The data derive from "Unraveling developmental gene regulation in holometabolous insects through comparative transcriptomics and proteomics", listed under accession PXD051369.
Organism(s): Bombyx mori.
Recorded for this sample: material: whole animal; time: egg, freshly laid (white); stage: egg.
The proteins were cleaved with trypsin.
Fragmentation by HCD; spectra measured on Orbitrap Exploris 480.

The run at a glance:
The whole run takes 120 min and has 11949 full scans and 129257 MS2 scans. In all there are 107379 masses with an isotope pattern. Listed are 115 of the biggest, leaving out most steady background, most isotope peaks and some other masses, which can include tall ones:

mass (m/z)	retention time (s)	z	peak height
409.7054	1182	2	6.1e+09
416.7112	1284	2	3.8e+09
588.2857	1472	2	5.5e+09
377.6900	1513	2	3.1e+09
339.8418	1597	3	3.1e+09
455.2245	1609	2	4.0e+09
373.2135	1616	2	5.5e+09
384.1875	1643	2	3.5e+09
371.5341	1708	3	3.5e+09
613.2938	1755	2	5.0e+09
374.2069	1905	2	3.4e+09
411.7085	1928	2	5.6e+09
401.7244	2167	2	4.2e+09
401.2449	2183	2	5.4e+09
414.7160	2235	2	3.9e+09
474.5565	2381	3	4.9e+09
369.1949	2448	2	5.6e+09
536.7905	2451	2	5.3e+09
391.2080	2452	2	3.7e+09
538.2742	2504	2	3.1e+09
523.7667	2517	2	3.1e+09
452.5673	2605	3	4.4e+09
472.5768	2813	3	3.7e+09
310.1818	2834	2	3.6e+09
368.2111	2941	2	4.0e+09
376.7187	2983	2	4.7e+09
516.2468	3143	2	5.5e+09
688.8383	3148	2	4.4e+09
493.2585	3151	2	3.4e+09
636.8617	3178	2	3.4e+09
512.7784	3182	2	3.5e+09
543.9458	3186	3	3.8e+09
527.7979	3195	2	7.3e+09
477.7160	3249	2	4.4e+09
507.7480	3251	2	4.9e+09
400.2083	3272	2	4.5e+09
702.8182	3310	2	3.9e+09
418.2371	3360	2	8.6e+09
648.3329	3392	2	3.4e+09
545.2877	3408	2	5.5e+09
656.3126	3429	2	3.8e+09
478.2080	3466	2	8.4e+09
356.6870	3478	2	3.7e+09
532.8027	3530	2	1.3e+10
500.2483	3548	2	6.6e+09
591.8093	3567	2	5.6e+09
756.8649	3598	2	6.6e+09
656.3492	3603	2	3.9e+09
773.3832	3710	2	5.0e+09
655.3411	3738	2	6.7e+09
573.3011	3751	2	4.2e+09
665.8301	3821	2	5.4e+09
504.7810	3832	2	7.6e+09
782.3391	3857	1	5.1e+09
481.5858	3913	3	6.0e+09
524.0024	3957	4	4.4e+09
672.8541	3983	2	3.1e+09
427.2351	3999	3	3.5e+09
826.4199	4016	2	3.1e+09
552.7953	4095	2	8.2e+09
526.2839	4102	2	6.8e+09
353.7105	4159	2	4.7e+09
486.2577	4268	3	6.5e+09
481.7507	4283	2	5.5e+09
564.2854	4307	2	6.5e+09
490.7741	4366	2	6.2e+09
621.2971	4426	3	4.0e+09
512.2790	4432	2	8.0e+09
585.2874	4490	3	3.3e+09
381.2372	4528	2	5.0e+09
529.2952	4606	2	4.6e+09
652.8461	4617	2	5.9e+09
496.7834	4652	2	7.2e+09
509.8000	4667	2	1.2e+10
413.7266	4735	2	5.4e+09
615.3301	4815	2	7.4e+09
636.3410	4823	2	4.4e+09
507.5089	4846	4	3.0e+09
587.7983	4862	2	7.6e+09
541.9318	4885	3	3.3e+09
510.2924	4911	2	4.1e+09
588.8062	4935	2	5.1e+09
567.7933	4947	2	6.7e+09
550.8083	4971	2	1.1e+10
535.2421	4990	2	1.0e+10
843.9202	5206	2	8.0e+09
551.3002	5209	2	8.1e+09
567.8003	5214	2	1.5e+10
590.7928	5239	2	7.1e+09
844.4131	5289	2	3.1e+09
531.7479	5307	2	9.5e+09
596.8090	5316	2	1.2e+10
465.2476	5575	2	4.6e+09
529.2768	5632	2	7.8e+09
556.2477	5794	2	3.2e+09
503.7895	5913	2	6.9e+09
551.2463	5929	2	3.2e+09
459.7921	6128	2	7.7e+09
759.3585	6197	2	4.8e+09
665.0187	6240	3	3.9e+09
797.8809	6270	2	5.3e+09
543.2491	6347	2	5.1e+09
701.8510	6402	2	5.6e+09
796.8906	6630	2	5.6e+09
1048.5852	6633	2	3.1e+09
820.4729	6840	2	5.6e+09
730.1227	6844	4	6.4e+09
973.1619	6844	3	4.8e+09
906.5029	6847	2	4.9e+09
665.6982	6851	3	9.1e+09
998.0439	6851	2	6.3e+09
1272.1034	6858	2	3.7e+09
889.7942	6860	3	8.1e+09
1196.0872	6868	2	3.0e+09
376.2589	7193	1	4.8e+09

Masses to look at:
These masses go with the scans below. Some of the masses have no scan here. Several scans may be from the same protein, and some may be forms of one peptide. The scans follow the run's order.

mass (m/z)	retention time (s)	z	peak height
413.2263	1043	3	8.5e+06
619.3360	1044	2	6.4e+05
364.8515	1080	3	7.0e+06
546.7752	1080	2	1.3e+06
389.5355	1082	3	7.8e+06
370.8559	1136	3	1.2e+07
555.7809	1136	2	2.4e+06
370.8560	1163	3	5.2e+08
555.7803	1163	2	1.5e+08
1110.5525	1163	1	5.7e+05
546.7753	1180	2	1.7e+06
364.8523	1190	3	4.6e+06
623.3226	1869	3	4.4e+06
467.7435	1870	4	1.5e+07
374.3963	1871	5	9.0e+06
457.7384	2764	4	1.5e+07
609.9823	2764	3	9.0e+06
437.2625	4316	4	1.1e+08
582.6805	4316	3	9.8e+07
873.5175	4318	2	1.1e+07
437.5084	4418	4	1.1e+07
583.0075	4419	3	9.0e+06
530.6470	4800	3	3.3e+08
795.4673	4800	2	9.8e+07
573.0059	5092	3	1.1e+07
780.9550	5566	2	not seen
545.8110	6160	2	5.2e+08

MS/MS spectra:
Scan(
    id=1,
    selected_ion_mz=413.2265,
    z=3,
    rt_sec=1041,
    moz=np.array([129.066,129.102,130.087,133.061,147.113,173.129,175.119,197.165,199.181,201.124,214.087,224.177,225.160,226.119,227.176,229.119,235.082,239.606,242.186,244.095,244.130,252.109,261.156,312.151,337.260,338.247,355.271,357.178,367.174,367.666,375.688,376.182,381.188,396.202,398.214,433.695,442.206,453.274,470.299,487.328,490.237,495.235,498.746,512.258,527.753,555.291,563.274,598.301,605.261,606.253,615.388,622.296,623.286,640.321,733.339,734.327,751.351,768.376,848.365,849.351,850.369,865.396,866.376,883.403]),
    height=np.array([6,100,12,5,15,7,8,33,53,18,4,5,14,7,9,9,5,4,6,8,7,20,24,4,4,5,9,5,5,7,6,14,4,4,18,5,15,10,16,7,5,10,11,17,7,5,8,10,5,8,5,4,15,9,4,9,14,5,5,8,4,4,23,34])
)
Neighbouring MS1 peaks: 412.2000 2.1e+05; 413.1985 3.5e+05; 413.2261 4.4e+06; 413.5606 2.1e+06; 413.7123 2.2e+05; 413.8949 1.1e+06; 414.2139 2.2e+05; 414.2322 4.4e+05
Matches:
#1 KLIDQQNHNK: 0.99
Source protein: Low molecular mass lipoprotein PBMHP-6 (P09334)
Matched peaks: 129.102 [y1-H2O], 130.087 [y1-NH3], 147.113 [y1], 199.181 [int LI-CO], 201.124 [int ID-CO], 224.177 [b2-H2O], 225.160 [b2-NH3], 227.176 [int LI], 229.119 [int ID], 242.186 [b2], 244.095 [int DQ], 244.130 [y2-NH3], 252.109 [int NH], 261.156 [y2], 312.151 [y5-NH3 2+], 337.260 [b3-H2O], 338.247 [b3-NH3], 355.271 [b3], 357.178 [int IDQ], 376.182 [y6-NH3 2+], 381.188 [y3-NH3], 398.214 [y3], 433.695 [y7-NH3 2+], 442.206 [y7 2+], 453.274 [b4-NH3], 470.299 [b4], 490.237 [y8-NH3 2+], 495.235 [y4-NH3], 498.746 [y8 2+], 512.258 [y4], 555.291 [y9 2+], 623.286 [y5-NH3], 640.321 [y5], 751.351 [y6-NH3], 768.376 [y6], 865.396 [y7-H2O], 866.376 [y7-NH3], 883.403 [y7]

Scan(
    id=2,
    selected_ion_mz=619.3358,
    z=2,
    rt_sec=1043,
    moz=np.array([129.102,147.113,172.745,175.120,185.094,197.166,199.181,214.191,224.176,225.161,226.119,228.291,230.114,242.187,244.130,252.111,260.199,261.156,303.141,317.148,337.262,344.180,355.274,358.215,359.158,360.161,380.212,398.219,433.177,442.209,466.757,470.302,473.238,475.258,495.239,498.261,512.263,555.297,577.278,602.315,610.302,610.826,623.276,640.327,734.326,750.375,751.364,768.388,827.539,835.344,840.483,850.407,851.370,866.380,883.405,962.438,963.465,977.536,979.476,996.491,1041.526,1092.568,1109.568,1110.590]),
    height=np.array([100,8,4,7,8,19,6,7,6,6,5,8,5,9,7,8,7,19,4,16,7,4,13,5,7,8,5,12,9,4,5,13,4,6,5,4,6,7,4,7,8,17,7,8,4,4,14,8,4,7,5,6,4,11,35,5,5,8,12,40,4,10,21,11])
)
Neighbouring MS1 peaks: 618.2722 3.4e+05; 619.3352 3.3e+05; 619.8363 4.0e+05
Same neutral mass as scan 1, in a different charge state and at about the same time. Recurring here: that scan's y2, y3, y4, y5, y6, y7, y7 2+ and y9 2+.
Matches:
#1 KLIDQQNHNK: 0.99
Source protein: Low molecular mass lipoprotein PBMHP-6 (P09334)
Matched peaks: 129.102 [y1-H2O], 147.113 [y1], 214.191 [a2], 224.176 [b2-H2O], 225.161 [b2-NH3], 242.187 [b2], 244.130 [y2-NH3], 252.111 [int NH], 261.156 [y2], 337.262 [b3-H2O], 355.274 [b3], 398.219 [y3], 442.209 [y7 2+], 470.302 [b4], 495.239 [y4-NH3], 512.263 [y4], 555.297 [y9 2+], 610.826 [parent-NH3 2+], 640.327 [y5], 751.364 [y6-NH3], 768.388 [y6], 866.380 [y7-NH3], 883.405 [y7], 977.536 [b8], 979.476 [y8-NH3], 996.491 [y8], 1092.568 [y9-NH3], 1109.568 [y9]

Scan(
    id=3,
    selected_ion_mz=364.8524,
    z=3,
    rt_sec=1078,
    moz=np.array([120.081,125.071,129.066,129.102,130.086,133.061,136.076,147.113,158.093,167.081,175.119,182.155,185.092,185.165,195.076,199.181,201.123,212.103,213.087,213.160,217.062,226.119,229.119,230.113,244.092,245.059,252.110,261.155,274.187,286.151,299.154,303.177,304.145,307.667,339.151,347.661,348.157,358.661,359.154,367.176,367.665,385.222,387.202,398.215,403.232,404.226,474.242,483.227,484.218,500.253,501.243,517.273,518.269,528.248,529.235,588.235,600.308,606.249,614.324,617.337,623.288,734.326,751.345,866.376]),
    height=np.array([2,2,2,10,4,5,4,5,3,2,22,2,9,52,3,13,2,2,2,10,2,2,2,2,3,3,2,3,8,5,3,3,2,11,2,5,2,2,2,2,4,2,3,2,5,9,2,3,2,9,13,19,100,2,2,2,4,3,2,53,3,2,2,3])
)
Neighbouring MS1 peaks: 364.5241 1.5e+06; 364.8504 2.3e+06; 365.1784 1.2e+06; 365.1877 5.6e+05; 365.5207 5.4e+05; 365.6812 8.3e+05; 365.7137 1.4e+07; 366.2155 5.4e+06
Matches:
#1 LIDQQN[Ammonia-loss]HNK: 0.20
#2 LIDQQ[Ammonia-loss]NHNK: 0.10
#3 LIDQ[Ammonia-loss]QNHNK: 0.10
Source protein: Low molecular mass lipoprotein PBMHP-6 (P09334), if the peptide is right
Matched peaks (top candidate): 129.102 [y1-H2O], 130.086 [y1-NH3], 147.113 [y1], 199.181 [a2], 261.155 [y2], 367.665 [y6-NH3 2+], 398.215 [y3], 623.288 [y5], 734.326 [y6-NH3], 751.345 [y6], 866.376 [y7]

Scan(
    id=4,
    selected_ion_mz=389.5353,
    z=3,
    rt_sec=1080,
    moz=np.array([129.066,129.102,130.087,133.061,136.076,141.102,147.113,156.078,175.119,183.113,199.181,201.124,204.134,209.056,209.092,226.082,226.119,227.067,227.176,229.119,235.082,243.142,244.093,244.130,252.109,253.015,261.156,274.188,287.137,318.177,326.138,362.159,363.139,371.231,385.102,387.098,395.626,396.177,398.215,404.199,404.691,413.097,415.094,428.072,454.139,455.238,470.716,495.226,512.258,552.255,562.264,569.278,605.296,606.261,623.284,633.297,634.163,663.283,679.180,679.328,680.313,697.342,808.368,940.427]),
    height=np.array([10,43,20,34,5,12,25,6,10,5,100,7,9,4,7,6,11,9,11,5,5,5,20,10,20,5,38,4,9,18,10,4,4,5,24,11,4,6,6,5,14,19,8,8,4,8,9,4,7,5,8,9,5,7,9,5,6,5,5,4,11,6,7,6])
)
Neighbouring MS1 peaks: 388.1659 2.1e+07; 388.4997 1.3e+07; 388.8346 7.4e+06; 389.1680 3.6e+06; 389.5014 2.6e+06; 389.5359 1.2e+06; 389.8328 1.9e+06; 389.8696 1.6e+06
Matches:
#1 LIDQQNH[Carbamidomethyl]NK: 0.70
Source protein: Low molecular mass lipoprotein PBMHP-6 (P09334), if the peptide is right
Matched peaks: 129.102 [y1-H2O], 130.087 [y1-NH3], 147.113 [y1], 199.181 [a2], 227.176 [b2], 244.130 [y2-NH3], 261.156 [y2], 404.691 [y6-NH3 2+], 455.238 [y3], 470.716 [y7 2+], 552.255 [y4-NH3], 569.278 [y4], 680.313 [y5-NH3], 697.342 [y5], 808.368 [y6-NH3], 940.427 [y7]

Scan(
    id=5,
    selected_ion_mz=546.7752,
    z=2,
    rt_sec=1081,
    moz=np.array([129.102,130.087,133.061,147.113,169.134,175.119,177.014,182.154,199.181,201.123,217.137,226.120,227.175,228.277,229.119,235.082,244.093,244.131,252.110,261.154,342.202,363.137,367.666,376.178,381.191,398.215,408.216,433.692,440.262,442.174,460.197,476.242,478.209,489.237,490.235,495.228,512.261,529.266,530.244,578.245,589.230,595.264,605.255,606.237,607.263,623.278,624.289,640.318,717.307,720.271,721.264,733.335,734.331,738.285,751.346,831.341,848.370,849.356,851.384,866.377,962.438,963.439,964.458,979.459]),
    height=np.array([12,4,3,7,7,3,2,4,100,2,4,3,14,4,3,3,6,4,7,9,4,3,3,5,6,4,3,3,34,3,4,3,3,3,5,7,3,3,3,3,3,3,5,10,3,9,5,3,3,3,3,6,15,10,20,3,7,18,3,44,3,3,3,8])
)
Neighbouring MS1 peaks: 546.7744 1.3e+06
Matches: no confident match

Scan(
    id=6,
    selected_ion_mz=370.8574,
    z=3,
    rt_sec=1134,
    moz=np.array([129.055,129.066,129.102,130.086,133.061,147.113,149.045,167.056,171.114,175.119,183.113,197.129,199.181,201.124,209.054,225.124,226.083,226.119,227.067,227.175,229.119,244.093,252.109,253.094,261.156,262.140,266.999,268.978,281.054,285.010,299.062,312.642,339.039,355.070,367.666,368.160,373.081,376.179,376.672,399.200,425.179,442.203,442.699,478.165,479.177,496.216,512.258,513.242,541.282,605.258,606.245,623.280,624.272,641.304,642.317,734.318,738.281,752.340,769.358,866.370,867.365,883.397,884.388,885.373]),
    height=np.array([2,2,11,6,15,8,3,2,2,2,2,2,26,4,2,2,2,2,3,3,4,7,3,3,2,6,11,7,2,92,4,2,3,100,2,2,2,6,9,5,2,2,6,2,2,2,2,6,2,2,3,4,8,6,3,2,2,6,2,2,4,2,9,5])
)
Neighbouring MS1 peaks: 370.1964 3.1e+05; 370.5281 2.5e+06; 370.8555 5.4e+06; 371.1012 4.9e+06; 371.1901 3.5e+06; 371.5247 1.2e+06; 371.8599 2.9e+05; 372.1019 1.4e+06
Matches:
#1 LIDQQNHN[Deamidated]K: 0.98
Source protein: Low molecular mass lipoprotein PBMHP-6 (P09334)
Matched peaks: 129.102 [y1-H2O], 130.086 [y1-NH3], 147.113 [y1], 199.181 [a2], 227.175 [b2], 262.140 [y2], 312.642 [y5-NH3 2+], 376.672 [y6-NH3 2+], 399.200 [y3], 442.699 [y7 2+], 496.216 [y4-NH3], 513.242 [y4], 624.272 [y5-NH3], 641.304 [y5], 752.340 [y6-NH3], 769.358 [y6], 866.370 [y7-H2O], 867.365 [y7-NH3], 884.388 [y7]

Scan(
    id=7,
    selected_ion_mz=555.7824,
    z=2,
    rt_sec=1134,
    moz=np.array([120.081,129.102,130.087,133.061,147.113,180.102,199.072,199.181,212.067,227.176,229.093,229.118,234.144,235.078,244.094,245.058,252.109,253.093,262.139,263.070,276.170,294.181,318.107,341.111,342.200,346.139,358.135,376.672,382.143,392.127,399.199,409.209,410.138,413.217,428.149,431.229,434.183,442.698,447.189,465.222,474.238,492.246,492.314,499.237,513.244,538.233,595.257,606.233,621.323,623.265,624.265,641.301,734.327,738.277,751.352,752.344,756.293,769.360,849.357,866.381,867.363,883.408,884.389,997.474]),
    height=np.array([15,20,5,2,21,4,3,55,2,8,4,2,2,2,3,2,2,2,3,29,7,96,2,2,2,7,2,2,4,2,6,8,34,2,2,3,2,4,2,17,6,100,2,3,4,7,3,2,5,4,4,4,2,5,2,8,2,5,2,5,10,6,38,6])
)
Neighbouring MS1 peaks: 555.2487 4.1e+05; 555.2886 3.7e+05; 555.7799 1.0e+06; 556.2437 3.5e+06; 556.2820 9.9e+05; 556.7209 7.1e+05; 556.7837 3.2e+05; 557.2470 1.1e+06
The same neutral mass as scan 6, at another charge and at about the same time. The peaks in common include that scan's y1, y2, y3, y4, y5, y6, y7 and y7 2+.
Matches:
#1 LIDQQNHN[Deamidated]K: 0.99
Source protein: Low molecular mass lipoprotein PBMHP-6 (P09334)
Matched peaks: 129.102 [y1-H2O], 130.087 [y1-NH3], 147.113 [y1], 199.181 [a2], 227.176 [b2], 262.139 [y2], 342.200 [b3], 376.672 [y6-NH3 2+], 399.199 [y3], 434.183 [y7-NH3 2+], 442.698 [y7 2+], 499.237 [y8 2+], 513.244 [y4], 624.265 [y5-NH3], 641.301 [y5], 752.344 [y6-NH3], 769.360 [y6], 866.381 [y7-H2O], 867.363 [y7-NH3], 884.389 [y7], 997.474 [y8]

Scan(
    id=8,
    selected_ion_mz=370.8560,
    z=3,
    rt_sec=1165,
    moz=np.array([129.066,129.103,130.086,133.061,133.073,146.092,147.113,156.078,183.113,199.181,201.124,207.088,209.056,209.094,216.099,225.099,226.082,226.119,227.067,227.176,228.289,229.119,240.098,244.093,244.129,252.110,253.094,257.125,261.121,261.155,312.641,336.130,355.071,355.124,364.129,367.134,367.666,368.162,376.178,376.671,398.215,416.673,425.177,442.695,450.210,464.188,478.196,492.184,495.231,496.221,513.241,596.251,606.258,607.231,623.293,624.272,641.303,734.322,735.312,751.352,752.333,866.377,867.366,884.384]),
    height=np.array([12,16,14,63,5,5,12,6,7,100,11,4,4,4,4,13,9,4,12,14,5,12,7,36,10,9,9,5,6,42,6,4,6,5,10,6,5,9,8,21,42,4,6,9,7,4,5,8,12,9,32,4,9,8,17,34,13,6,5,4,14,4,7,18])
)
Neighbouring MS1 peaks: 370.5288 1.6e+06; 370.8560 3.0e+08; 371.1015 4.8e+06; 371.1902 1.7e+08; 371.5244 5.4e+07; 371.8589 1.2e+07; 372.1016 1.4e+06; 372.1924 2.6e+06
Same neutral mass as scan 7, at another charge. A modification may sit on another residue here, which would move the fragments between the two sites. Recurring here: that scan's b2, y1, y4, y5, y7 and y7 2+.
Matches:
#1 LIDQQN[Deamidated]HNK: 0.99
Source protein: Low molecular mass lipoprotein PBMHP-6 (P09334)
Matched peaks: 129.103 [y1-H2O], 130.086 [y1-NH3], 147.113 [y1], 199.181 [a2], 201.124 [int ID-CO], 216.099 [int DQ-CO], 225.099 [int N[Deamidated]H-CO], 227.176 [b2], 229.119 [int ID], 244.093 [int DQ], 244.129 [y2-NH3], 252.110 [int HN], 253.094 [int N[Deamidated]H], 257.125 [y4 2+], 261.155 [y2], 312.641 [y5-NH3 2+], 367.134 [int N[Deamidated]HN], 376.671 [y6-NH3 2+], 398.215 [y3], 442.695 [y7 2+], 495.231 [y4-H2O], 513.241 [y4], 624.272 [y5-NH3], 641.303 [y5], 752.333 [y6-NH3], 866.377 [y7-H2O], 867.366 [y7-NH3], 884.384 [y7]

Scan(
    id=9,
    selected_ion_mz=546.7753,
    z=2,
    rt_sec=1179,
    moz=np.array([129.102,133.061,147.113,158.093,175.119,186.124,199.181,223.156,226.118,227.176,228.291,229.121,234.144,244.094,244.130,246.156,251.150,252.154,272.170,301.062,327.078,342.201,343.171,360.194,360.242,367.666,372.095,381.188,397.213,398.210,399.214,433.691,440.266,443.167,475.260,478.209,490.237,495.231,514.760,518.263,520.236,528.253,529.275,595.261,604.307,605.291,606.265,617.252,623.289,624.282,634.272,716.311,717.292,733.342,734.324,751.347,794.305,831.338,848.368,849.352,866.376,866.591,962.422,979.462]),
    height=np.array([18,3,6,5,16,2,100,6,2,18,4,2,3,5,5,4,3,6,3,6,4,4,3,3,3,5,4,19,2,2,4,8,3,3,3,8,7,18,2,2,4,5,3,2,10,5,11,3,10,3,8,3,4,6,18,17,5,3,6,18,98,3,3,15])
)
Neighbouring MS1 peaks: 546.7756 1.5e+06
Against scan 8, the neutral mass is about 18.01 Da lighter. The peaks in common include scan 8's b2 and y1. Shifted by that mass, divided by the ion's charge: that scan's y4 to 495.231, y5 to 623.289, y7 to 866.376, y7 2+ to 433.691.
Matches:
#1 LIDQQNHN[Ammonia-loss]K: 0.75
Source protein: Low molecular mass lipoprotein PBMHP-6 (P09334), if the peptide is right
Matched peaks: 129.102 [y1-H2O], 147.113 [y1], 199.181 [a2], 226.118 [y2-H2O], 227.176 [b2], 244.094 [int DQ], 244.130 [y2], 342.201 [b3], 367.666 [y6-NH3 2+], 381.188 [y3], 433.691 [y7 2+], 478.209 [y4-NH3], 490.237 [y8 2+], 495.231 [y4], 606.265 [y5-NH3], 623.289 [y5], 734.324 [y6-NH3], 751.347 [y6], 848.368 [y7-H2O], 849.352 [y7-NH3], 866.376 [y7], 962.422 [y8-NH3], 979.462 [y8]

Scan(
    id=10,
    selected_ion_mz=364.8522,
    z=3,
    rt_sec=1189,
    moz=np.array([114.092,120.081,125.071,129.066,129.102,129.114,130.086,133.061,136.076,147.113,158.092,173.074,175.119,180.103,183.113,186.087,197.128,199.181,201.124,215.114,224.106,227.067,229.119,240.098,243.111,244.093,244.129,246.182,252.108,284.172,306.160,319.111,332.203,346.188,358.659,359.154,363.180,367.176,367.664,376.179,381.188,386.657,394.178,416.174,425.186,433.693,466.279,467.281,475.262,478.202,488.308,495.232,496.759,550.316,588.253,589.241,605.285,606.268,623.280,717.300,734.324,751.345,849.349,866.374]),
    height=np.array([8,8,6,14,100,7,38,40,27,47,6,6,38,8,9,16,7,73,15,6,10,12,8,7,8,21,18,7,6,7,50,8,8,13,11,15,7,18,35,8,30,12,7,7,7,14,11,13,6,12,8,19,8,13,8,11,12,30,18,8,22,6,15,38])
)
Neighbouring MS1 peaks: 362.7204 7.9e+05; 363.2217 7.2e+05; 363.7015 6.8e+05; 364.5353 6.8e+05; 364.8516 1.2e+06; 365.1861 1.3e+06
Relative to scan 8, this peptide measures about 18.01 Da lighter. The peaks in common include scan 8's y1. Shifted by that mass, divided by the ion's charge: that scan's y4 to 495.232, y7 to 866.374, y7 2+ to 433.693.
Matches:
#1 LIDQQNHN[Ammonia-loss]K: 0.70
Source protein: Low molecular mass lipoprotein PBMHP-6 (P09334), if the peptide is right
Matched peaks: 129.102 [y1-H2O], 130.086 [y1-NH3], 147.113 [y1], 199.181 [a2], 244.129 [y2], 363.180 [y3-H2O], 367.664 [y6-NH3 2+], 376.179 [y6 2+], 381.188 [y3], 433.693 [y7 2+], 478.202 [y4-NH3], 495.232 [y4], 606.268 [y5-NH3], 734.324 [y6-NH3], 751.345 [y6], 849.349 [y7-NH3], 866.374 [y7]

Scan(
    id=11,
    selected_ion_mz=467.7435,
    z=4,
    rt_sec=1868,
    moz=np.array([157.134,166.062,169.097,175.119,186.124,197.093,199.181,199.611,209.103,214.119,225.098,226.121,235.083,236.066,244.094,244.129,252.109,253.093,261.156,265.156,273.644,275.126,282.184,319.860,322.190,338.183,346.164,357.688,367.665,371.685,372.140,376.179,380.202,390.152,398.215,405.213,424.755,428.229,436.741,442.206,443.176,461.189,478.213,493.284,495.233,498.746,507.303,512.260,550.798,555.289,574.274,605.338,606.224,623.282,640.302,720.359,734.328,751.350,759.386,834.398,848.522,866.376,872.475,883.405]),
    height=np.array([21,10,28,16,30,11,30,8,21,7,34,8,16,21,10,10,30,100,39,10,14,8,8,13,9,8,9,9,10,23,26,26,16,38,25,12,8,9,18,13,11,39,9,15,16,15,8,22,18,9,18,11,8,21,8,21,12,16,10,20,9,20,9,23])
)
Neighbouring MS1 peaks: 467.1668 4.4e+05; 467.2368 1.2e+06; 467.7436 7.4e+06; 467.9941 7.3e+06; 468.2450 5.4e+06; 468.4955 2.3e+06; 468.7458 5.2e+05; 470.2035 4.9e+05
Against scan 1, this peptide measures about 630.29 Da heavier. Recurring here: scan 1's y2, y3, y4, y7, y7 2+, y8 2+ and y9 2+. Moved by the same mass: that scan's b2 to 872.475 (b7 here).
Matches:
#1 DHHALK[Carbamidomethyl]LIDQQNHNK: 0.90
Source protein: Low molecular mass lipoprotein PBMHP-6 (P09334)
Matched peaks: 199.611 [y3 2+], 209.103 [int HA], 225.098 [a2], 235.083 [b2-H2O], 244.094 [int DQ], 244.129 [y2-NH3], 252.109 [int NH], 253.093 [b2], 261.156 [y2], 275.126 [int HH], 322.190 [int HAL], 346.164 [int HHA], 371.685 [b6-NH3 2+], 372.140 [b3-H2O], 376.179 [y6-NH3 2+], 380.202 [b6 2+], 390.152 [b3], 398.215 [y3], 428.229 [b7-NH3 2+], 436.741 [b7 2+], 442.206 [y7 2+], 443.176 [b4-H2O], 461.189 [b4], 493.284 [b8 2+], 495.233 [y4-NH3], 498.746 [y8 2+], 507.303 [int HALK[Carbamidomethyl]], 512.260 [y4], 550.798 [b9 2+], 555.289 [y9 2+], 574.274 [b5], 751.350 [y6-NH3], 759.386 [b6], 866.376 [y7-NH3], 872.475 [b7], 883.405 [y7]

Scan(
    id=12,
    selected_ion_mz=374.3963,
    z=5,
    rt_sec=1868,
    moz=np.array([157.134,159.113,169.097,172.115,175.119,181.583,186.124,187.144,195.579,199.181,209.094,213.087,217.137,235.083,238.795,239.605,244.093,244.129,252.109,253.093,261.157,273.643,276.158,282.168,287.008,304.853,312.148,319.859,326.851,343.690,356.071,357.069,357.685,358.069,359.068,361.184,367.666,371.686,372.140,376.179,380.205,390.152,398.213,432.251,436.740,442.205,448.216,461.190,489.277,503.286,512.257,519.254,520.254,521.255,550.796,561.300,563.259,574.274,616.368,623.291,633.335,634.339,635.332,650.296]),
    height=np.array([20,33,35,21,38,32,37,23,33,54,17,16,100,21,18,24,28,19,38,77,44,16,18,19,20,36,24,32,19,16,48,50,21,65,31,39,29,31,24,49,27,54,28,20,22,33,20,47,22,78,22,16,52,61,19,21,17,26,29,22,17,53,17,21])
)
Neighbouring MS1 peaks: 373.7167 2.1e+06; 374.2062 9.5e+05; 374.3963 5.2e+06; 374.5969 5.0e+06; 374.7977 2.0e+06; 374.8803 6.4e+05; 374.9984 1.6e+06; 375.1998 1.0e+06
The same neutral mass as scan 11, in a different charge state and at about the same time. The peaks in common include that scan's b4, b5, b7 2+, b9 2+, y2, y3, y4 and y7 2+.
Matches:
#1 DHHALK[Carbamidomethyl]LIDQQNHNK: 0.70
Source protein: Low molecular mass lipoprotein PBMHP-6 (P09334), if the peptide is right
Matched peaks: 195.579 [b3 2+], 235.083 [b2-H2O], 244.129 [y2-NH3], 253.093 [b2], 261.157 [y2], 312.148 [y5-NH3 2+], 371.686 [b6-NH3 2+], 372.140 [b3-H2O], 376.179 [y6-NH3 2+], 380.205 [y3-H2O], 390.152 [b3], 398.213 [y3], 436.740 [b7 2+], 442.205 [y7 2+], 461.190 [b4], 512.257 [y4], 550.796 [b9 2+], 574.274 [b5], 623.291 [y5-NH3]

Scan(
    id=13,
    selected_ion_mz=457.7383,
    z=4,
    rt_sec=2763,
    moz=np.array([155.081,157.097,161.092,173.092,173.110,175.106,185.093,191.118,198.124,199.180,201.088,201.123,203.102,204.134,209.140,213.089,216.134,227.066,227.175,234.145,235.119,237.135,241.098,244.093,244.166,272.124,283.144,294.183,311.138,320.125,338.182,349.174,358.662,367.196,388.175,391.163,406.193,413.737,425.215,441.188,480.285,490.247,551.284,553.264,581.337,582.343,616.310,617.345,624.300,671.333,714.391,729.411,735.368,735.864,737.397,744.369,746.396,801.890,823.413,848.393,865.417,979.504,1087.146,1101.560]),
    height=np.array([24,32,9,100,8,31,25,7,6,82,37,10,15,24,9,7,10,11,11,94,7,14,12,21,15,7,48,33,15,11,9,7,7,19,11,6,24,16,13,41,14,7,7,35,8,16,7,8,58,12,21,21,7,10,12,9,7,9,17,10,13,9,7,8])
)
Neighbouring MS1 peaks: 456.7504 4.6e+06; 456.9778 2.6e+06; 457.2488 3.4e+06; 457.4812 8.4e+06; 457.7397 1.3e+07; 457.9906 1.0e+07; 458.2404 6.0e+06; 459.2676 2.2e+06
Matches:
#1 LIDQQNHNKIAFGDSK: 0.99
Source protein: Low molecular mass lipoprotein PBMHP-6 (P09334)
Matched peaks: 199.180 [a2], 216.134 [y2-H2O], 227.175 [b2], 234.145 [y2], 320.125 [int FGD], 349.174 [y3], 388.175 [y4-H2O], 391.163 [int AFGD], 406.193 [y4], 425.215 [b7 2+], 553.264 [y5], 624.300 [y6], 671.333 [y12-NH3 2+], 735.368 [y13-NH3 2+], 735.864 [y13-NH3 2+ isotope], 737.397 [y7], 979.504 [y9]

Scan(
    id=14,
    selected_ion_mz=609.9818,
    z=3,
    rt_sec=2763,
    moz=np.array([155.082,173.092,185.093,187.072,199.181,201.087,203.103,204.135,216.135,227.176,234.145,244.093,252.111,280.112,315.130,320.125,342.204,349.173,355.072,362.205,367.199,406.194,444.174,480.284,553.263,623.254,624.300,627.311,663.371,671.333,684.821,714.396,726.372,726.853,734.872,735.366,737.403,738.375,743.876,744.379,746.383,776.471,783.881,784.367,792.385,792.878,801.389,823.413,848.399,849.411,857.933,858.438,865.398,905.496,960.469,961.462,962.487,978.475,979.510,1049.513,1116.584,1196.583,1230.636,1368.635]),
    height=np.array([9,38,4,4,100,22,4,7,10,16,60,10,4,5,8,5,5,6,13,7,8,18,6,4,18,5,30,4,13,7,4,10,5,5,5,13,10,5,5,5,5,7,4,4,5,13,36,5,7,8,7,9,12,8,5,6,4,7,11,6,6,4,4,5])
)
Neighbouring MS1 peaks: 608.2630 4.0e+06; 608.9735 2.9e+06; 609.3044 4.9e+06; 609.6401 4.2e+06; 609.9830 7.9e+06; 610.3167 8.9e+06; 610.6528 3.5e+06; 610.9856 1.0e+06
The same neutral mass as scan 13, in a different charge state and at about the same time. The peaks in common include scan 13's b2, y2, y3, y4, y5 and y6.
Matches:
#1 LIDQQNHNKIAFGDSK: 0.99
Source protein: Low molecular mass lipoprotein PBMHP-6 (P09334)
Matched peaks: 199.181 [a2], 216.135 [y2-H2O], 227.176 [b2], 234.145 [y2], 244.093 [int DQ], 252.111 [int NH], 320.125 [int FGD], 342.204 [b3], 349.173 [y3], 406.194 [y4], 553.263 [y5], 624.300 [y6], 671.333 [y12-NH3 2+], 734.872 [y13-H2O 2+], 735.366 [y13-NH3 2+], 743.876 [y13 2+], 744.379 [y13 2+ isotope], 792.385 [y14-H2O 2+], 792.878 [y14-NH3 2+], 801.389 [y14 2+], 857.933 [y15 2+], 858.438 [y15 2+ isotope], 1116.584 [y10], 1230.636 [y11]

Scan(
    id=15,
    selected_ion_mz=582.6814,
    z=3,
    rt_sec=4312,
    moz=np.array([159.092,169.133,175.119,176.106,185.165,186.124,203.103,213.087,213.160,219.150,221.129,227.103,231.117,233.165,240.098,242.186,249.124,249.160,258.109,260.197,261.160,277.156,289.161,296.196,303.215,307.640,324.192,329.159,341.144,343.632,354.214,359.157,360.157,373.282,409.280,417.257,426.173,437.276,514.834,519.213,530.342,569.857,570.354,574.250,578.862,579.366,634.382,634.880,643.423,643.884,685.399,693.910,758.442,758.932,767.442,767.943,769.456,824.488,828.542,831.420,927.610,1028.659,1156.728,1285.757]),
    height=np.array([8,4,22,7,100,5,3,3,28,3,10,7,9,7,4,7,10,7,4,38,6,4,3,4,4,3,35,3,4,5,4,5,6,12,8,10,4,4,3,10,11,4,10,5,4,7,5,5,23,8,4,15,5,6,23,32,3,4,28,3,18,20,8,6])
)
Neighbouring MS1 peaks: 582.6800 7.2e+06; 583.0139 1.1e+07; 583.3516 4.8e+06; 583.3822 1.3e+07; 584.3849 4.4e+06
Matches:
#1 VIFTEQTVK[Carbamidomethyl]LINKR: 0.90
Source protein: Low molecular mass lipoprotein PBMHP-6 (P09334)
Matched peaks: 175.119 [y1], 185.165 [a2], 213.160 [b2], 221.129 [int FT-CO], 233.165 [int IF-CO], 240.098 [int EQ-H2O], 249.124 [int FT], 258.109 [int EQ], 261.160 [int IF], 303.215 [y2], 341.144 [int TEQ-H2O], 359.157 [int TEQ], 417.257 [y3], 514.834 [y8 2+], 530.342 [y4], 569.857 [y9-H2O 2+], 570.354 [y9-NH3 2+], 578.862 [y9 2+], 634.382 [y10-H2O 2+], 634.880 [y10-H2O 2+ isotope], 643.423 [y5], 685.399 [y11-NH3 2+], 693.910 [y11 2+], 758.442 [y12-H2O 2+], 758.932 [y12-NH3 2+], 767.442 [y12 2+], 767.943 [y12 2+ isotope], 828.542 [y6], 927.610 [y7], 1028.659 [y8], 1156.728 [y9], 1285.757 [y10]

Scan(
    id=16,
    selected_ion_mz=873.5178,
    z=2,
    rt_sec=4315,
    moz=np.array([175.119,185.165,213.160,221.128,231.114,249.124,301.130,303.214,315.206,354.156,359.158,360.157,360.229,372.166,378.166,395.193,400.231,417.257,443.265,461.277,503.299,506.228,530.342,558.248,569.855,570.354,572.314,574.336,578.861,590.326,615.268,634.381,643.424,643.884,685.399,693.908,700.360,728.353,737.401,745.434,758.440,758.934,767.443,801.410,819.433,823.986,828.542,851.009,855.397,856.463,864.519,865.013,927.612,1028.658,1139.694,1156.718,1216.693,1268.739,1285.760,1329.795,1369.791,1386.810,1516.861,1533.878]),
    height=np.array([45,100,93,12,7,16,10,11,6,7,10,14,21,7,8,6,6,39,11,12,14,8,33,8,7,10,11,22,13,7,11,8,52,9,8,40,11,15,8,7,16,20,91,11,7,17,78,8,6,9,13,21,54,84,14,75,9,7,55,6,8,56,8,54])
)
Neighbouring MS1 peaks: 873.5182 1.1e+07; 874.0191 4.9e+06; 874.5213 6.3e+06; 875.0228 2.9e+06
Same neutral mass as scan 15, in a different charge state and at about the same time. Recurring here: scan 15's y6, y7, y8, y9, y9 2+, y10, y11 2+ and y12 2+.
Matches:
#1 VIFTEQTVK[Carbamidomethyl]LINKR: 0.90
Source protein: Low molecular mass lipoprotein PBMHP-6 (P09334)
Matched peaks: 175.119 [y1], 185.165 [a2], 213.160 [b2], 221.128 [int FT-CO], 231.114 [int FT-H2O], 249.124 [int FT], 303.214 [y2], 359.158 [int TEQ], 360.157 [int FTE-H2O], 360.229 [b3], 378.166 [int FTE], 400.231 [y3-NH3], 417.257 [y3], 443.265 [b4-H2O], 461.277 [b4], 506.228 [int FTEQ], 530.342 [y4], 569.855 [y9-H2O 2+], 570.354 [y9-NH3 2+], 572.314 [b5-H2O], 578.861 [y9 2+], 634.381 [y10-H2O 2+], 643.424 [y5], 685.399 [y11-NH3 2+], 693.908 [y11 2+], 758.440 [y12-H2O 2+], 758.934 [y12-NH3 2+], 767.443 [y12 2+], 801.410 [b7-H2O], 819.433 [b7], 823.986 [y13 2+], 828.542 [y6], 864.519 [parent-H2O 2+], 865.013 [parent-NH3 2+], 927.612 [y7], 1028.658 [y8], 1139.694 [y9-NH3], 1156.718 [y9], 1216.693 [b10], 1268.739 [y10-NH3], 1285.760 [y10], 1369.791 [y11-NH3], 1386.810 [y11], 1516.861 [y12-NH3], 1533.878 [y12]

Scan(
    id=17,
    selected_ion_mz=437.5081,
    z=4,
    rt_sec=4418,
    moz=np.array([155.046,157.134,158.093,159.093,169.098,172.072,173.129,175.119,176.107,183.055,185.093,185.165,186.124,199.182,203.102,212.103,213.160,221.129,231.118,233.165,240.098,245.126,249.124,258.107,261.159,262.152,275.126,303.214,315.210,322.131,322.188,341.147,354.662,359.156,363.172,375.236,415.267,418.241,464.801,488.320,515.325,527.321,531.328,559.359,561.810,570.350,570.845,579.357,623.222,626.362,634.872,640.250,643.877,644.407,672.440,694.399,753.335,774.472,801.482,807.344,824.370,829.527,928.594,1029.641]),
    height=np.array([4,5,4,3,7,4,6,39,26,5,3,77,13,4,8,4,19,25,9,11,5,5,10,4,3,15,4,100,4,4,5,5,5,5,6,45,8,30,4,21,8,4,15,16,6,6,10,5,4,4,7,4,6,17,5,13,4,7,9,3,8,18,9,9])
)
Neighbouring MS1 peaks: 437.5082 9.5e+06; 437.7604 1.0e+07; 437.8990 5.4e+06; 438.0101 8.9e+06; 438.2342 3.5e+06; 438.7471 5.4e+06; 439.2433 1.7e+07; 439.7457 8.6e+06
Relative to scan 15, the neutral mass is about 0.98 Da heavier. Recurring here: scan 15's b2, y1 and y2. Moved by the same mass, divided by the ion's charge: scan 15's y6 to 829.527, y7 to 928.594, y8 to 1029.641, y8 2+ to 515.325, y9 2+ to 579.357.
Matches:
#1 VIFTEQTVK[Carboxymethyl]LINKR: 0.65
#2 VIFTEQTVKLINK[Carboxymethyl]R: 0.05
Source protein: Low molecular mass lipoprotein PBMHP-6 (P09334), if the peptide is right
Matched peaks (top candidate): 158.093 [y1-NH3], 175.119 [y1], 185.165 [a2], 213.160 [b2], 221.129 [int FT-CO], 233.165 [int IF-CO], 240.098 [int EQ-H2O], 249.124 [int FT], 258.107 [int EQ], 261.159 [int IF], 303.214 [y2], 341.147 [int TEQ-H2O], 359.156 [int TEQ], 415.267 [y6 2+], 464.801 [y7 2+], 515.325 [y8 2+], 527.321 [int K[Carboxymethyl]LIN], 570.350 [y9-H2O 2+], 570.845 [y9-NH3 2+], 579.357 [y9 2+], 634.872 [y10-H2O 2+], 643.877 [y10 2+], 694.399 [y11 2+], 829.527 [y6], 928.594 [y7], 1029.641 [y8]

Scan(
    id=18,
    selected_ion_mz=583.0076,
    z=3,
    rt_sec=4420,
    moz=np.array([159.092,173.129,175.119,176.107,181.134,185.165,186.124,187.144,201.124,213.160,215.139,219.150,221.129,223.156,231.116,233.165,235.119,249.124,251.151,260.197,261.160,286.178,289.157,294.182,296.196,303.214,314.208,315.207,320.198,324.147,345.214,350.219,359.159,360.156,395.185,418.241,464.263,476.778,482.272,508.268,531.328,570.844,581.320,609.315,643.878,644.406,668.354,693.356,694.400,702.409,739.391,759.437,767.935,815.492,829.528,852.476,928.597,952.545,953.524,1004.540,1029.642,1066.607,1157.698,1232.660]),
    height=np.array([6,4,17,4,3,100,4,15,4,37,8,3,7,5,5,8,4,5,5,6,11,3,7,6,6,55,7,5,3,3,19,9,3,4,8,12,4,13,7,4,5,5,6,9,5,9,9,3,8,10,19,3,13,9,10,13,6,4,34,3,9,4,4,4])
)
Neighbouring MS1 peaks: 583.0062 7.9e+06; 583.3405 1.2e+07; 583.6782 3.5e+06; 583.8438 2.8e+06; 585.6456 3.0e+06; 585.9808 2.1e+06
Matches:
#1 VIFTEQTVK[Carboxymethyl]LINKR: 0.45
#2 VIFTEQTVKLINK[Carboxymethyl]R: 0.25
Source protein: Low molecular mass lipoprotein PBMHP-6 (P09334), if the peptide is right
Matched peaks (top candidate): 173.129 [int TV-CO], 175.119 [y1], 185.165 [a2], 201.124 [int TV], 213.160 [b2], 221.129 [int FT-CO], 233.165 [int IF-CO], 249.124 [int FT], 261.160 [int IF], 286.178 [int VK[Carboxymethyl]], 303.214 [y2], 359.159 [int TEQ], 570.844 [y9-NH3 2+], 643.878 [y10 2+], 694.400 [y11 2+], 767.935 [y12 2+], 829.528 [y6], 928.597 [y7], 1029.642 [y8], 1157.698 [y9]

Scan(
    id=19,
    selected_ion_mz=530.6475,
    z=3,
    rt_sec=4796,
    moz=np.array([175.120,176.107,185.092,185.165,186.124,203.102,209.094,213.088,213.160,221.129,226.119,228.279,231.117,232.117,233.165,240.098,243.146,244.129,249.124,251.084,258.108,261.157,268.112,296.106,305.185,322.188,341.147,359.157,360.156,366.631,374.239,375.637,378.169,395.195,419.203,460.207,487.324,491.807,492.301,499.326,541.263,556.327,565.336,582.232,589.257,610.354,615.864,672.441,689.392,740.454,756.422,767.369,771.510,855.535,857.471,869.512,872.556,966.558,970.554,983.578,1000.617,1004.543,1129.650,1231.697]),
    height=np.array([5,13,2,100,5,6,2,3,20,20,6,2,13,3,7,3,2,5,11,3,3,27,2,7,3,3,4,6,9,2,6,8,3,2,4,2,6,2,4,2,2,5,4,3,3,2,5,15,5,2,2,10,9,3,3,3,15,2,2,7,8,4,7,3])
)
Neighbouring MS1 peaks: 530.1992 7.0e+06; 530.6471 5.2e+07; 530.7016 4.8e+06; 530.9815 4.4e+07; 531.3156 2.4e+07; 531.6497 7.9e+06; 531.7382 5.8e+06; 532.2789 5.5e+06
Relative to scan 16, this peptide measures about 156.10 Da lighter. Recurring here: that scan's b2. Shifted by that mass: that scan's y3 to 261.157 (y2 here), y4 to 374.239 (y3 here), y5 to 487.324 (y4 here), y6 to 672.441 (y5 here), y7 to 771.510 (y6 here).
Matches:
#1 VIFTEQTVK[Carbamidomethyl]LINK: 0.90
Source protein: Low molecular mass lipoprotein PBMHP-6 (P09334)
Matched peaks: 185.165 [a2], 213.160 [b2], 221.129 [int FT-CO], 240.098 [int EQ-H2O], 243.146 [y2-H2O], 244.129 [y2-NH3], 249.124 [int FT], 258.108 [int EQ], 261.157 [y2], 341.147 [int TEQ-H2O], 359.157 [int TEQ], 360.156 [int FTE-H2O], 374.239 [y3], 378.169 [int FTE], 460.207 [int TEQT], 487.324 [y4], 491.807 [y8-H2O 2+], 492.301 [y8-NH3 2+], 499.326 [int TVK[Carbamidomethyl]L], 556.327 [y9-H2O 2+], 565.336 [y9 2+], 615.864 [y10 2+], 672.441 [y5], 689.392 [y11 2+], 771.510 [y6], 855.535 [y7-NH3], 872.556 [y7], 983.578 [y8-NH3], 1000.617 [y8], 1129.650 [y9]

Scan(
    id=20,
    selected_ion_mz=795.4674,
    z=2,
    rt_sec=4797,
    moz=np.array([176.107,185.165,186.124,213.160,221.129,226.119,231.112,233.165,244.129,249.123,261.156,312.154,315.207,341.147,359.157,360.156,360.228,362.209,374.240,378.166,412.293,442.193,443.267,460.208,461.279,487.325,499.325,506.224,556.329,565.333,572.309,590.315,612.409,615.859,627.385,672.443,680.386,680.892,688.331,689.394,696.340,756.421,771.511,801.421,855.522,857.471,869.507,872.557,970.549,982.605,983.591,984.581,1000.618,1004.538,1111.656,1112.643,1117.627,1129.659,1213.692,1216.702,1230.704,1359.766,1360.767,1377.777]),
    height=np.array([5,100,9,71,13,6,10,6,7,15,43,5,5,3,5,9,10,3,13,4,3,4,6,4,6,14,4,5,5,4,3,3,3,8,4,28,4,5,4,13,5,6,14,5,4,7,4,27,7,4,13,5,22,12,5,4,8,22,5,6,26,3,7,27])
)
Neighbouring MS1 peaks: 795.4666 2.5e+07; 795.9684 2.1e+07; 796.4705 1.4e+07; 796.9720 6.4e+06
The same neutral mass as scan 19, at another charge and at about the same time. The peaks in common include that scan's y5, y6, y7, y8, y9, y9 2+, y10 2+ and y11 2+.
Matches:
#1 VIFTEQTVK[Carbamidomethyl]LINK: 0.90
Source protein: Low molecular mass lipoprotein PBMHP-6 (P09334)
Matched peaks: 185.165 [a2], 213.160 [b2], 221.129 [int FT-CO], 231.112 [int FT-H2O], 244.129 [y2-NH3], 249.123 [int FT], 261.156 [y2], 341.147 [int TEQ-H2O], 359.157 [int TEQ], 360.156 [int FTE-H2O], 360.228 [b3], 362.209 [int IFT], 374.240 [y3], 378.166 [int FTE], 412.293 [int K[Carbamidomethyl]LI], 443.267 [b4-H2O], 460.208 [int TEQT], 461.279 [b4], 487.325 [y4], 499.325 [int TVK[Carbamidomethyl]L], 506.224 [int FTEQ], 556.329 [y9-H2O 2+], 565.333 [y9 2+], 572.309 [b5-H2O], 590.315 [b5], 615.859 [y10 2+], 672.443 [y5], 680.386 [y11-H2O 2+], 680.892 [y11-H2O 2+ isotope], 689.394 [y11 2+], 771.511 [y6], 801.421 [b7-H2O], 855.522 [y7-NH3], 872.557 [y7], 982.605 [y8-H2O], 983.591 [y8-NH3], 1000.618 [y8], 1111.656 [y9-H2O], 1112.643 [y9-NH3], 1129.659 [y9], 1213.692 [y10-NH3], 1216.702 [b10], 1230.704 [y10], 1359.766 [y11-H2O], 1377.777 [y11]

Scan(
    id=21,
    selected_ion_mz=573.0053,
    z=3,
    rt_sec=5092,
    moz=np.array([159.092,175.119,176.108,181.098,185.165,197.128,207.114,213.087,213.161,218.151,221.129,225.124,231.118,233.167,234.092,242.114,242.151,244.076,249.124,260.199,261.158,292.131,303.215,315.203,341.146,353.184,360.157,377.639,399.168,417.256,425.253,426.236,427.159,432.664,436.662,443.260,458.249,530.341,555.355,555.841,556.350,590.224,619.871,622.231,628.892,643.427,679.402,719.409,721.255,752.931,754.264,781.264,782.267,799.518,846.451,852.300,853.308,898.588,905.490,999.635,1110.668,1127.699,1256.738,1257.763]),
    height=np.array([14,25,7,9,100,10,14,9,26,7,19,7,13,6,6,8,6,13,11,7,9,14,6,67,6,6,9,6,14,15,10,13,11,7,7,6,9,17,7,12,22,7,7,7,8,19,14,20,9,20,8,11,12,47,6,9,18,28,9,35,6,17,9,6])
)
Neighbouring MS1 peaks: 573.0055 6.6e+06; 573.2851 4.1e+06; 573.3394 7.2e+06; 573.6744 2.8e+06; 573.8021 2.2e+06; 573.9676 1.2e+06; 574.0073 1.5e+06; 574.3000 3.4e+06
Compared with scan 16, this peptide measures about 29.03 Da lighter. The peaks in common include that scan's b2, y1, y2, y3, y4 and y5. Moved by the same mass: that scan's y6 to 799.518, y7 to 898.588, y8 to 999.635, y9 to 1127.699, y10 to 1256.738.
Matches:
#1 VIFTEQTVK[Formyl]LINKR: 0.90
Source protein: Low molecular mass lipoprotein PBMHP-6 (P09334)
Matched peaks: 175.119 [y1], 185.165 [a2], 213.161 [b2], 221.129 [int FT-CO], 233.167 [int IF-CO], 249.124 [int FT], 261.158 [int IF], 303.215 [y2], 417.256 [y3], 530.341 [y4], 555.841 [y9-NH3 2+], 619.871 [y10-H2O 2+], 643.427 [y5], 679.402 [y11 2+], 752.931 [y12 2+], 799.518 [y6], 898.588 [y7], 999.635 [y8], 1110.668 [y9-NH3], 1127.699 [y9], 1256.738 [y10]

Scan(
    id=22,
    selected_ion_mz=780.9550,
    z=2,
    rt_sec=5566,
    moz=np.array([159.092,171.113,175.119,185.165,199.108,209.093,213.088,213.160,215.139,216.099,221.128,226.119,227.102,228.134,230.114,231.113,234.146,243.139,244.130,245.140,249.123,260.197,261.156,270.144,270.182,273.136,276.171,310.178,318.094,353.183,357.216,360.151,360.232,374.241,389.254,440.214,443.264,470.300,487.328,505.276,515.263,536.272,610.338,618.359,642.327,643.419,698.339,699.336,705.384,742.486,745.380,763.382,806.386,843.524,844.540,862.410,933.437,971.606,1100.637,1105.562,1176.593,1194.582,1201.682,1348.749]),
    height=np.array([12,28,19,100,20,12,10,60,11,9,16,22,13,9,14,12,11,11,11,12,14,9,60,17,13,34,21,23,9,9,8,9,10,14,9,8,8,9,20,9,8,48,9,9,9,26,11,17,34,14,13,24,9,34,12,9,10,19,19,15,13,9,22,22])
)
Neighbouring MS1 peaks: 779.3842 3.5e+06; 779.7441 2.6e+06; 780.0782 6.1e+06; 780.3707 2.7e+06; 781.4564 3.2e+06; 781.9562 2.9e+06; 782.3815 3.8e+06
Relative to scan 20, the neutral mass is about 29.02 Da lighter. The peaks in common include that scan's b2, b3, y2, y3 and y4. Shifted by that mass: that scan's y5 to 643.419, y6 to 742.486, y7 to 843.524, y8 to 971.606, y9 to 1100.637.
Matches:
#1 VIFTEQTVK[Formyl]LINK: 0.90
Source protein: Low molecular mass lipoprotein PBMHP-6 (P09334)
Matched peaks: 185.165 [a2], 213.160 [b2], 244.130 [y2-NH3], 261.156 [y2], 357.216 [y3-NH3], 360.232 [b3], 374.241 [y3], 443.264 [b4-H2O], 470.300 [y4-NH3], 487.328 [y4], 643.419 [y5], 742.486 [y6], 843.524 [y7], 971.606 [y8], 1100.637 [y9], 1201.682 [y10], 1348.749 [y11]

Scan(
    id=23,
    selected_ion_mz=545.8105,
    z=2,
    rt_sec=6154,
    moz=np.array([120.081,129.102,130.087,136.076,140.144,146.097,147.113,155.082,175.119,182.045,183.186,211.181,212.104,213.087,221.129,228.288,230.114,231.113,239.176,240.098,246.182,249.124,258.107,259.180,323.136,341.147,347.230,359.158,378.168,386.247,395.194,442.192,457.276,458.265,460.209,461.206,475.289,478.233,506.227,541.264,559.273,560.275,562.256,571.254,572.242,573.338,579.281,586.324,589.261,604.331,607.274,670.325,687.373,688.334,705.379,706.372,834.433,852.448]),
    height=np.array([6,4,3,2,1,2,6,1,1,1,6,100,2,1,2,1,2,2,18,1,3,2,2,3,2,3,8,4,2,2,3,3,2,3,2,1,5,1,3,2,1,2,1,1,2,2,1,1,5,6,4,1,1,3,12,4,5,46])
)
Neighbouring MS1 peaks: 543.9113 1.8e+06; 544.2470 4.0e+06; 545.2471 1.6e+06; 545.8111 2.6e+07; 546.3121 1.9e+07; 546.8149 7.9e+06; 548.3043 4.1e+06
Matches:
#1 [Delta:H(2)C(2)]-VIFTEQTVK: 0.80
Source protein: Low molecular mass lipoprotein PBMHP-6 (P09334), if the peptide is right
Matched peaks: 120.081 [Imm-F], 129.102 [y1-H2O], 130.087 [y1-NH3], 147.113 [y1], 211.181 [a2], 212.104 [int QT-H2O], 221.129 [int FT-CO], 230.114 [int QT], 231.113 [int FT-H2O], 239.176 [b2], 240.098 [int EQ-H2O], 246.182 [y2], 249.124 [int FT], 258.107 [int EQ], 341.147 [int TEQ-H2O], 347.230 [y3], 359.158 [int TEQ], 378.168 [int FTE], 386.247 [b3], 457.276 [y4-H2O], 458.265 [y4-NH3], 475.289 [y4], 506.227 [int FTEQ], 586.324 [y5-H2O], 604.331 [y5], 687.373 [y6-H2O], 705.379 [y6], 834.433 [y7-H2O], 852.448 [y7]

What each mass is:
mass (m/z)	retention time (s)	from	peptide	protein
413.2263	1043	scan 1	KLIDQQNHNK	Low molecular mass lipoprotein PBMHP-6 (P09334)
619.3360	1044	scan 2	KLIDQQNHNK	Low molecular mass lipoprotein PBMHP-6 (P09334)
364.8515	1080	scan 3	LIDQQN[Ammonia-loss]HNK (only a guess)	Low molecular mass lipoprotein PBMHP-6 (P09334), if the peptide is right
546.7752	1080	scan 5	unassigned	-
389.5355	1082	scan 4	LIDQQNH[Carbamidomethyl]NK (uncertain)	Low molecular mass lipoprotein PBMHP-6 (P09334), if the peptide is right
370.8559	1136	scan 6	LIDQQNHN[Deamidated]K	Low molecular mass lipoprotein PBMHP-6 (P09334)
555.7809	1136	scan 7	LIDQQNHN[Deamidated]K	Low molecular mass lipoprotein PBMHP-6 (P09334)
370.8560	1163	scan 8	LIDQQN[Deamidated]HNK	Low molecular mass lipoprotein PBMHP-6 (P09334)
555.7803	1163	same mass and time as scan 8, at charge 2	LIDQQN[Deamidated]HNK	Low molecular mass lipoprotein PBMHP-6 (P09334)
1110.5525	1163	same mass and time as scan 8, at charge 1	LIDQQN[Deamidated]HNK	Low molecular mass lipoprotein PBMHP-6 (P09334)
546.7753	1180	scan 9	LIDQQNHN[Ammonia-loss]K (uncertain)	Low molecular mass lipoprotein PBMHP-6 (P09334), if the peptide is right
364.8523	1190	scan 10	LIDQQNHN[Ammonia-loss]K (uncertain)	Low molecular mass lipoprotein PBMHP-6 (P09334), if the peptide is right
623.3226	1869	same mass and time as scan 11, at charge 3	DHHALK[Carbamidomethyl]LIDQQNHNK	Low molecular mass lipoprotein PBMHP-6 (P09334)
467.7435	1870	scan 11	DHHALK[Carbamidomethyl]LIDQQNHNK	Low molecular mass lipoprotein PBMHP-6 (P09334)
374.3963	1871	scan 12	DHHALK[Carbamidomethyl]LIDQQNHNK (uncertain)	Low molecular mass lipoprotein PBMHP-6 (P09334), if the peptide is right
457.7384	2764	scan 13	LIDQQNHNKIAFGDSK	Low molecular mass lipoprotein PBMHP-6 (P09334)
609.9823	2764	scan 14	LIDQQNHNKIAFGDSK	Low molecular mass lipoprotein PBMHP-6 (P09334)
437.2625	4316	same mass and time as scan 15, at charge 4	VIFTEQTVK[Carbamidomethyl]LINKR	Low molecular mass lipoprotein PBMHP-6 (P09334)
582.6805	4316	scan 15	VIFTEQTVK[Carbamidomethyl]LINKR	Low molecular mass lipoprotein PBMHP-6 (P09334)
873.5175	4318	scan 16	VIFTEQTVK[Carbamidomethyl]LINKR	Low molecular mass lipoprotein PBMHP-6 (P09334)
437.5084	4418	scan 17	VIFTEQTVK[Carboxymethyl]LINKR (uncertain)	Low molecular mass lipoprotein PBMHP-6 (P09334), if the peptide is right
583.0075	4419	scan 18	VIFTEQTVK[Carboxymethyl]LINKR (only a guess)	Low molecular mass lipoprotein PBMHP-6 (P09334), if the peptide is right
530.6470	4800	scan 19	VIFTEQTVK[Carbamidomethyl]LINK	Low molecular mass lipoprotein PBMHP-6 (P09334)
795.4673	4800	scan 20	VIFTEQTVK[Carbamidomethyl]LINK	Low molecular mass lipoprotein PBMHP-6 (P09334)
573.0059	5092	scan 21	VIFTEQTVK[Formyl]LINKR	Low molecular mass lipoprotein PBMHP-6 (P09334)
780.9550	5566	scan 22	VIFTEQTVK[Formyl]LINK	Low molecular mass lipoprotein PBMHP-6 (P09334)
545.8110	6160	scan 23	[Delta:H(2)C(2)]-VIFTEQTVK (uncertain)	Low molecular mass lipoprotein PBMHP-6 (P09334), if the peptide is right

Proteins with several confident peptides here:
- Scans 1, 2, 6, 7, 8, 11, 13, 14, 15, 16, 19, 20, 21 and 22: 6 peptides of Low molecular mass lipoprotein PBMHP-6 (P09334). These scans cover residues 102-137 of its 256 residues. Scans 3, 4, 9, 10, 12, 17, 18 and 23 may belong here too.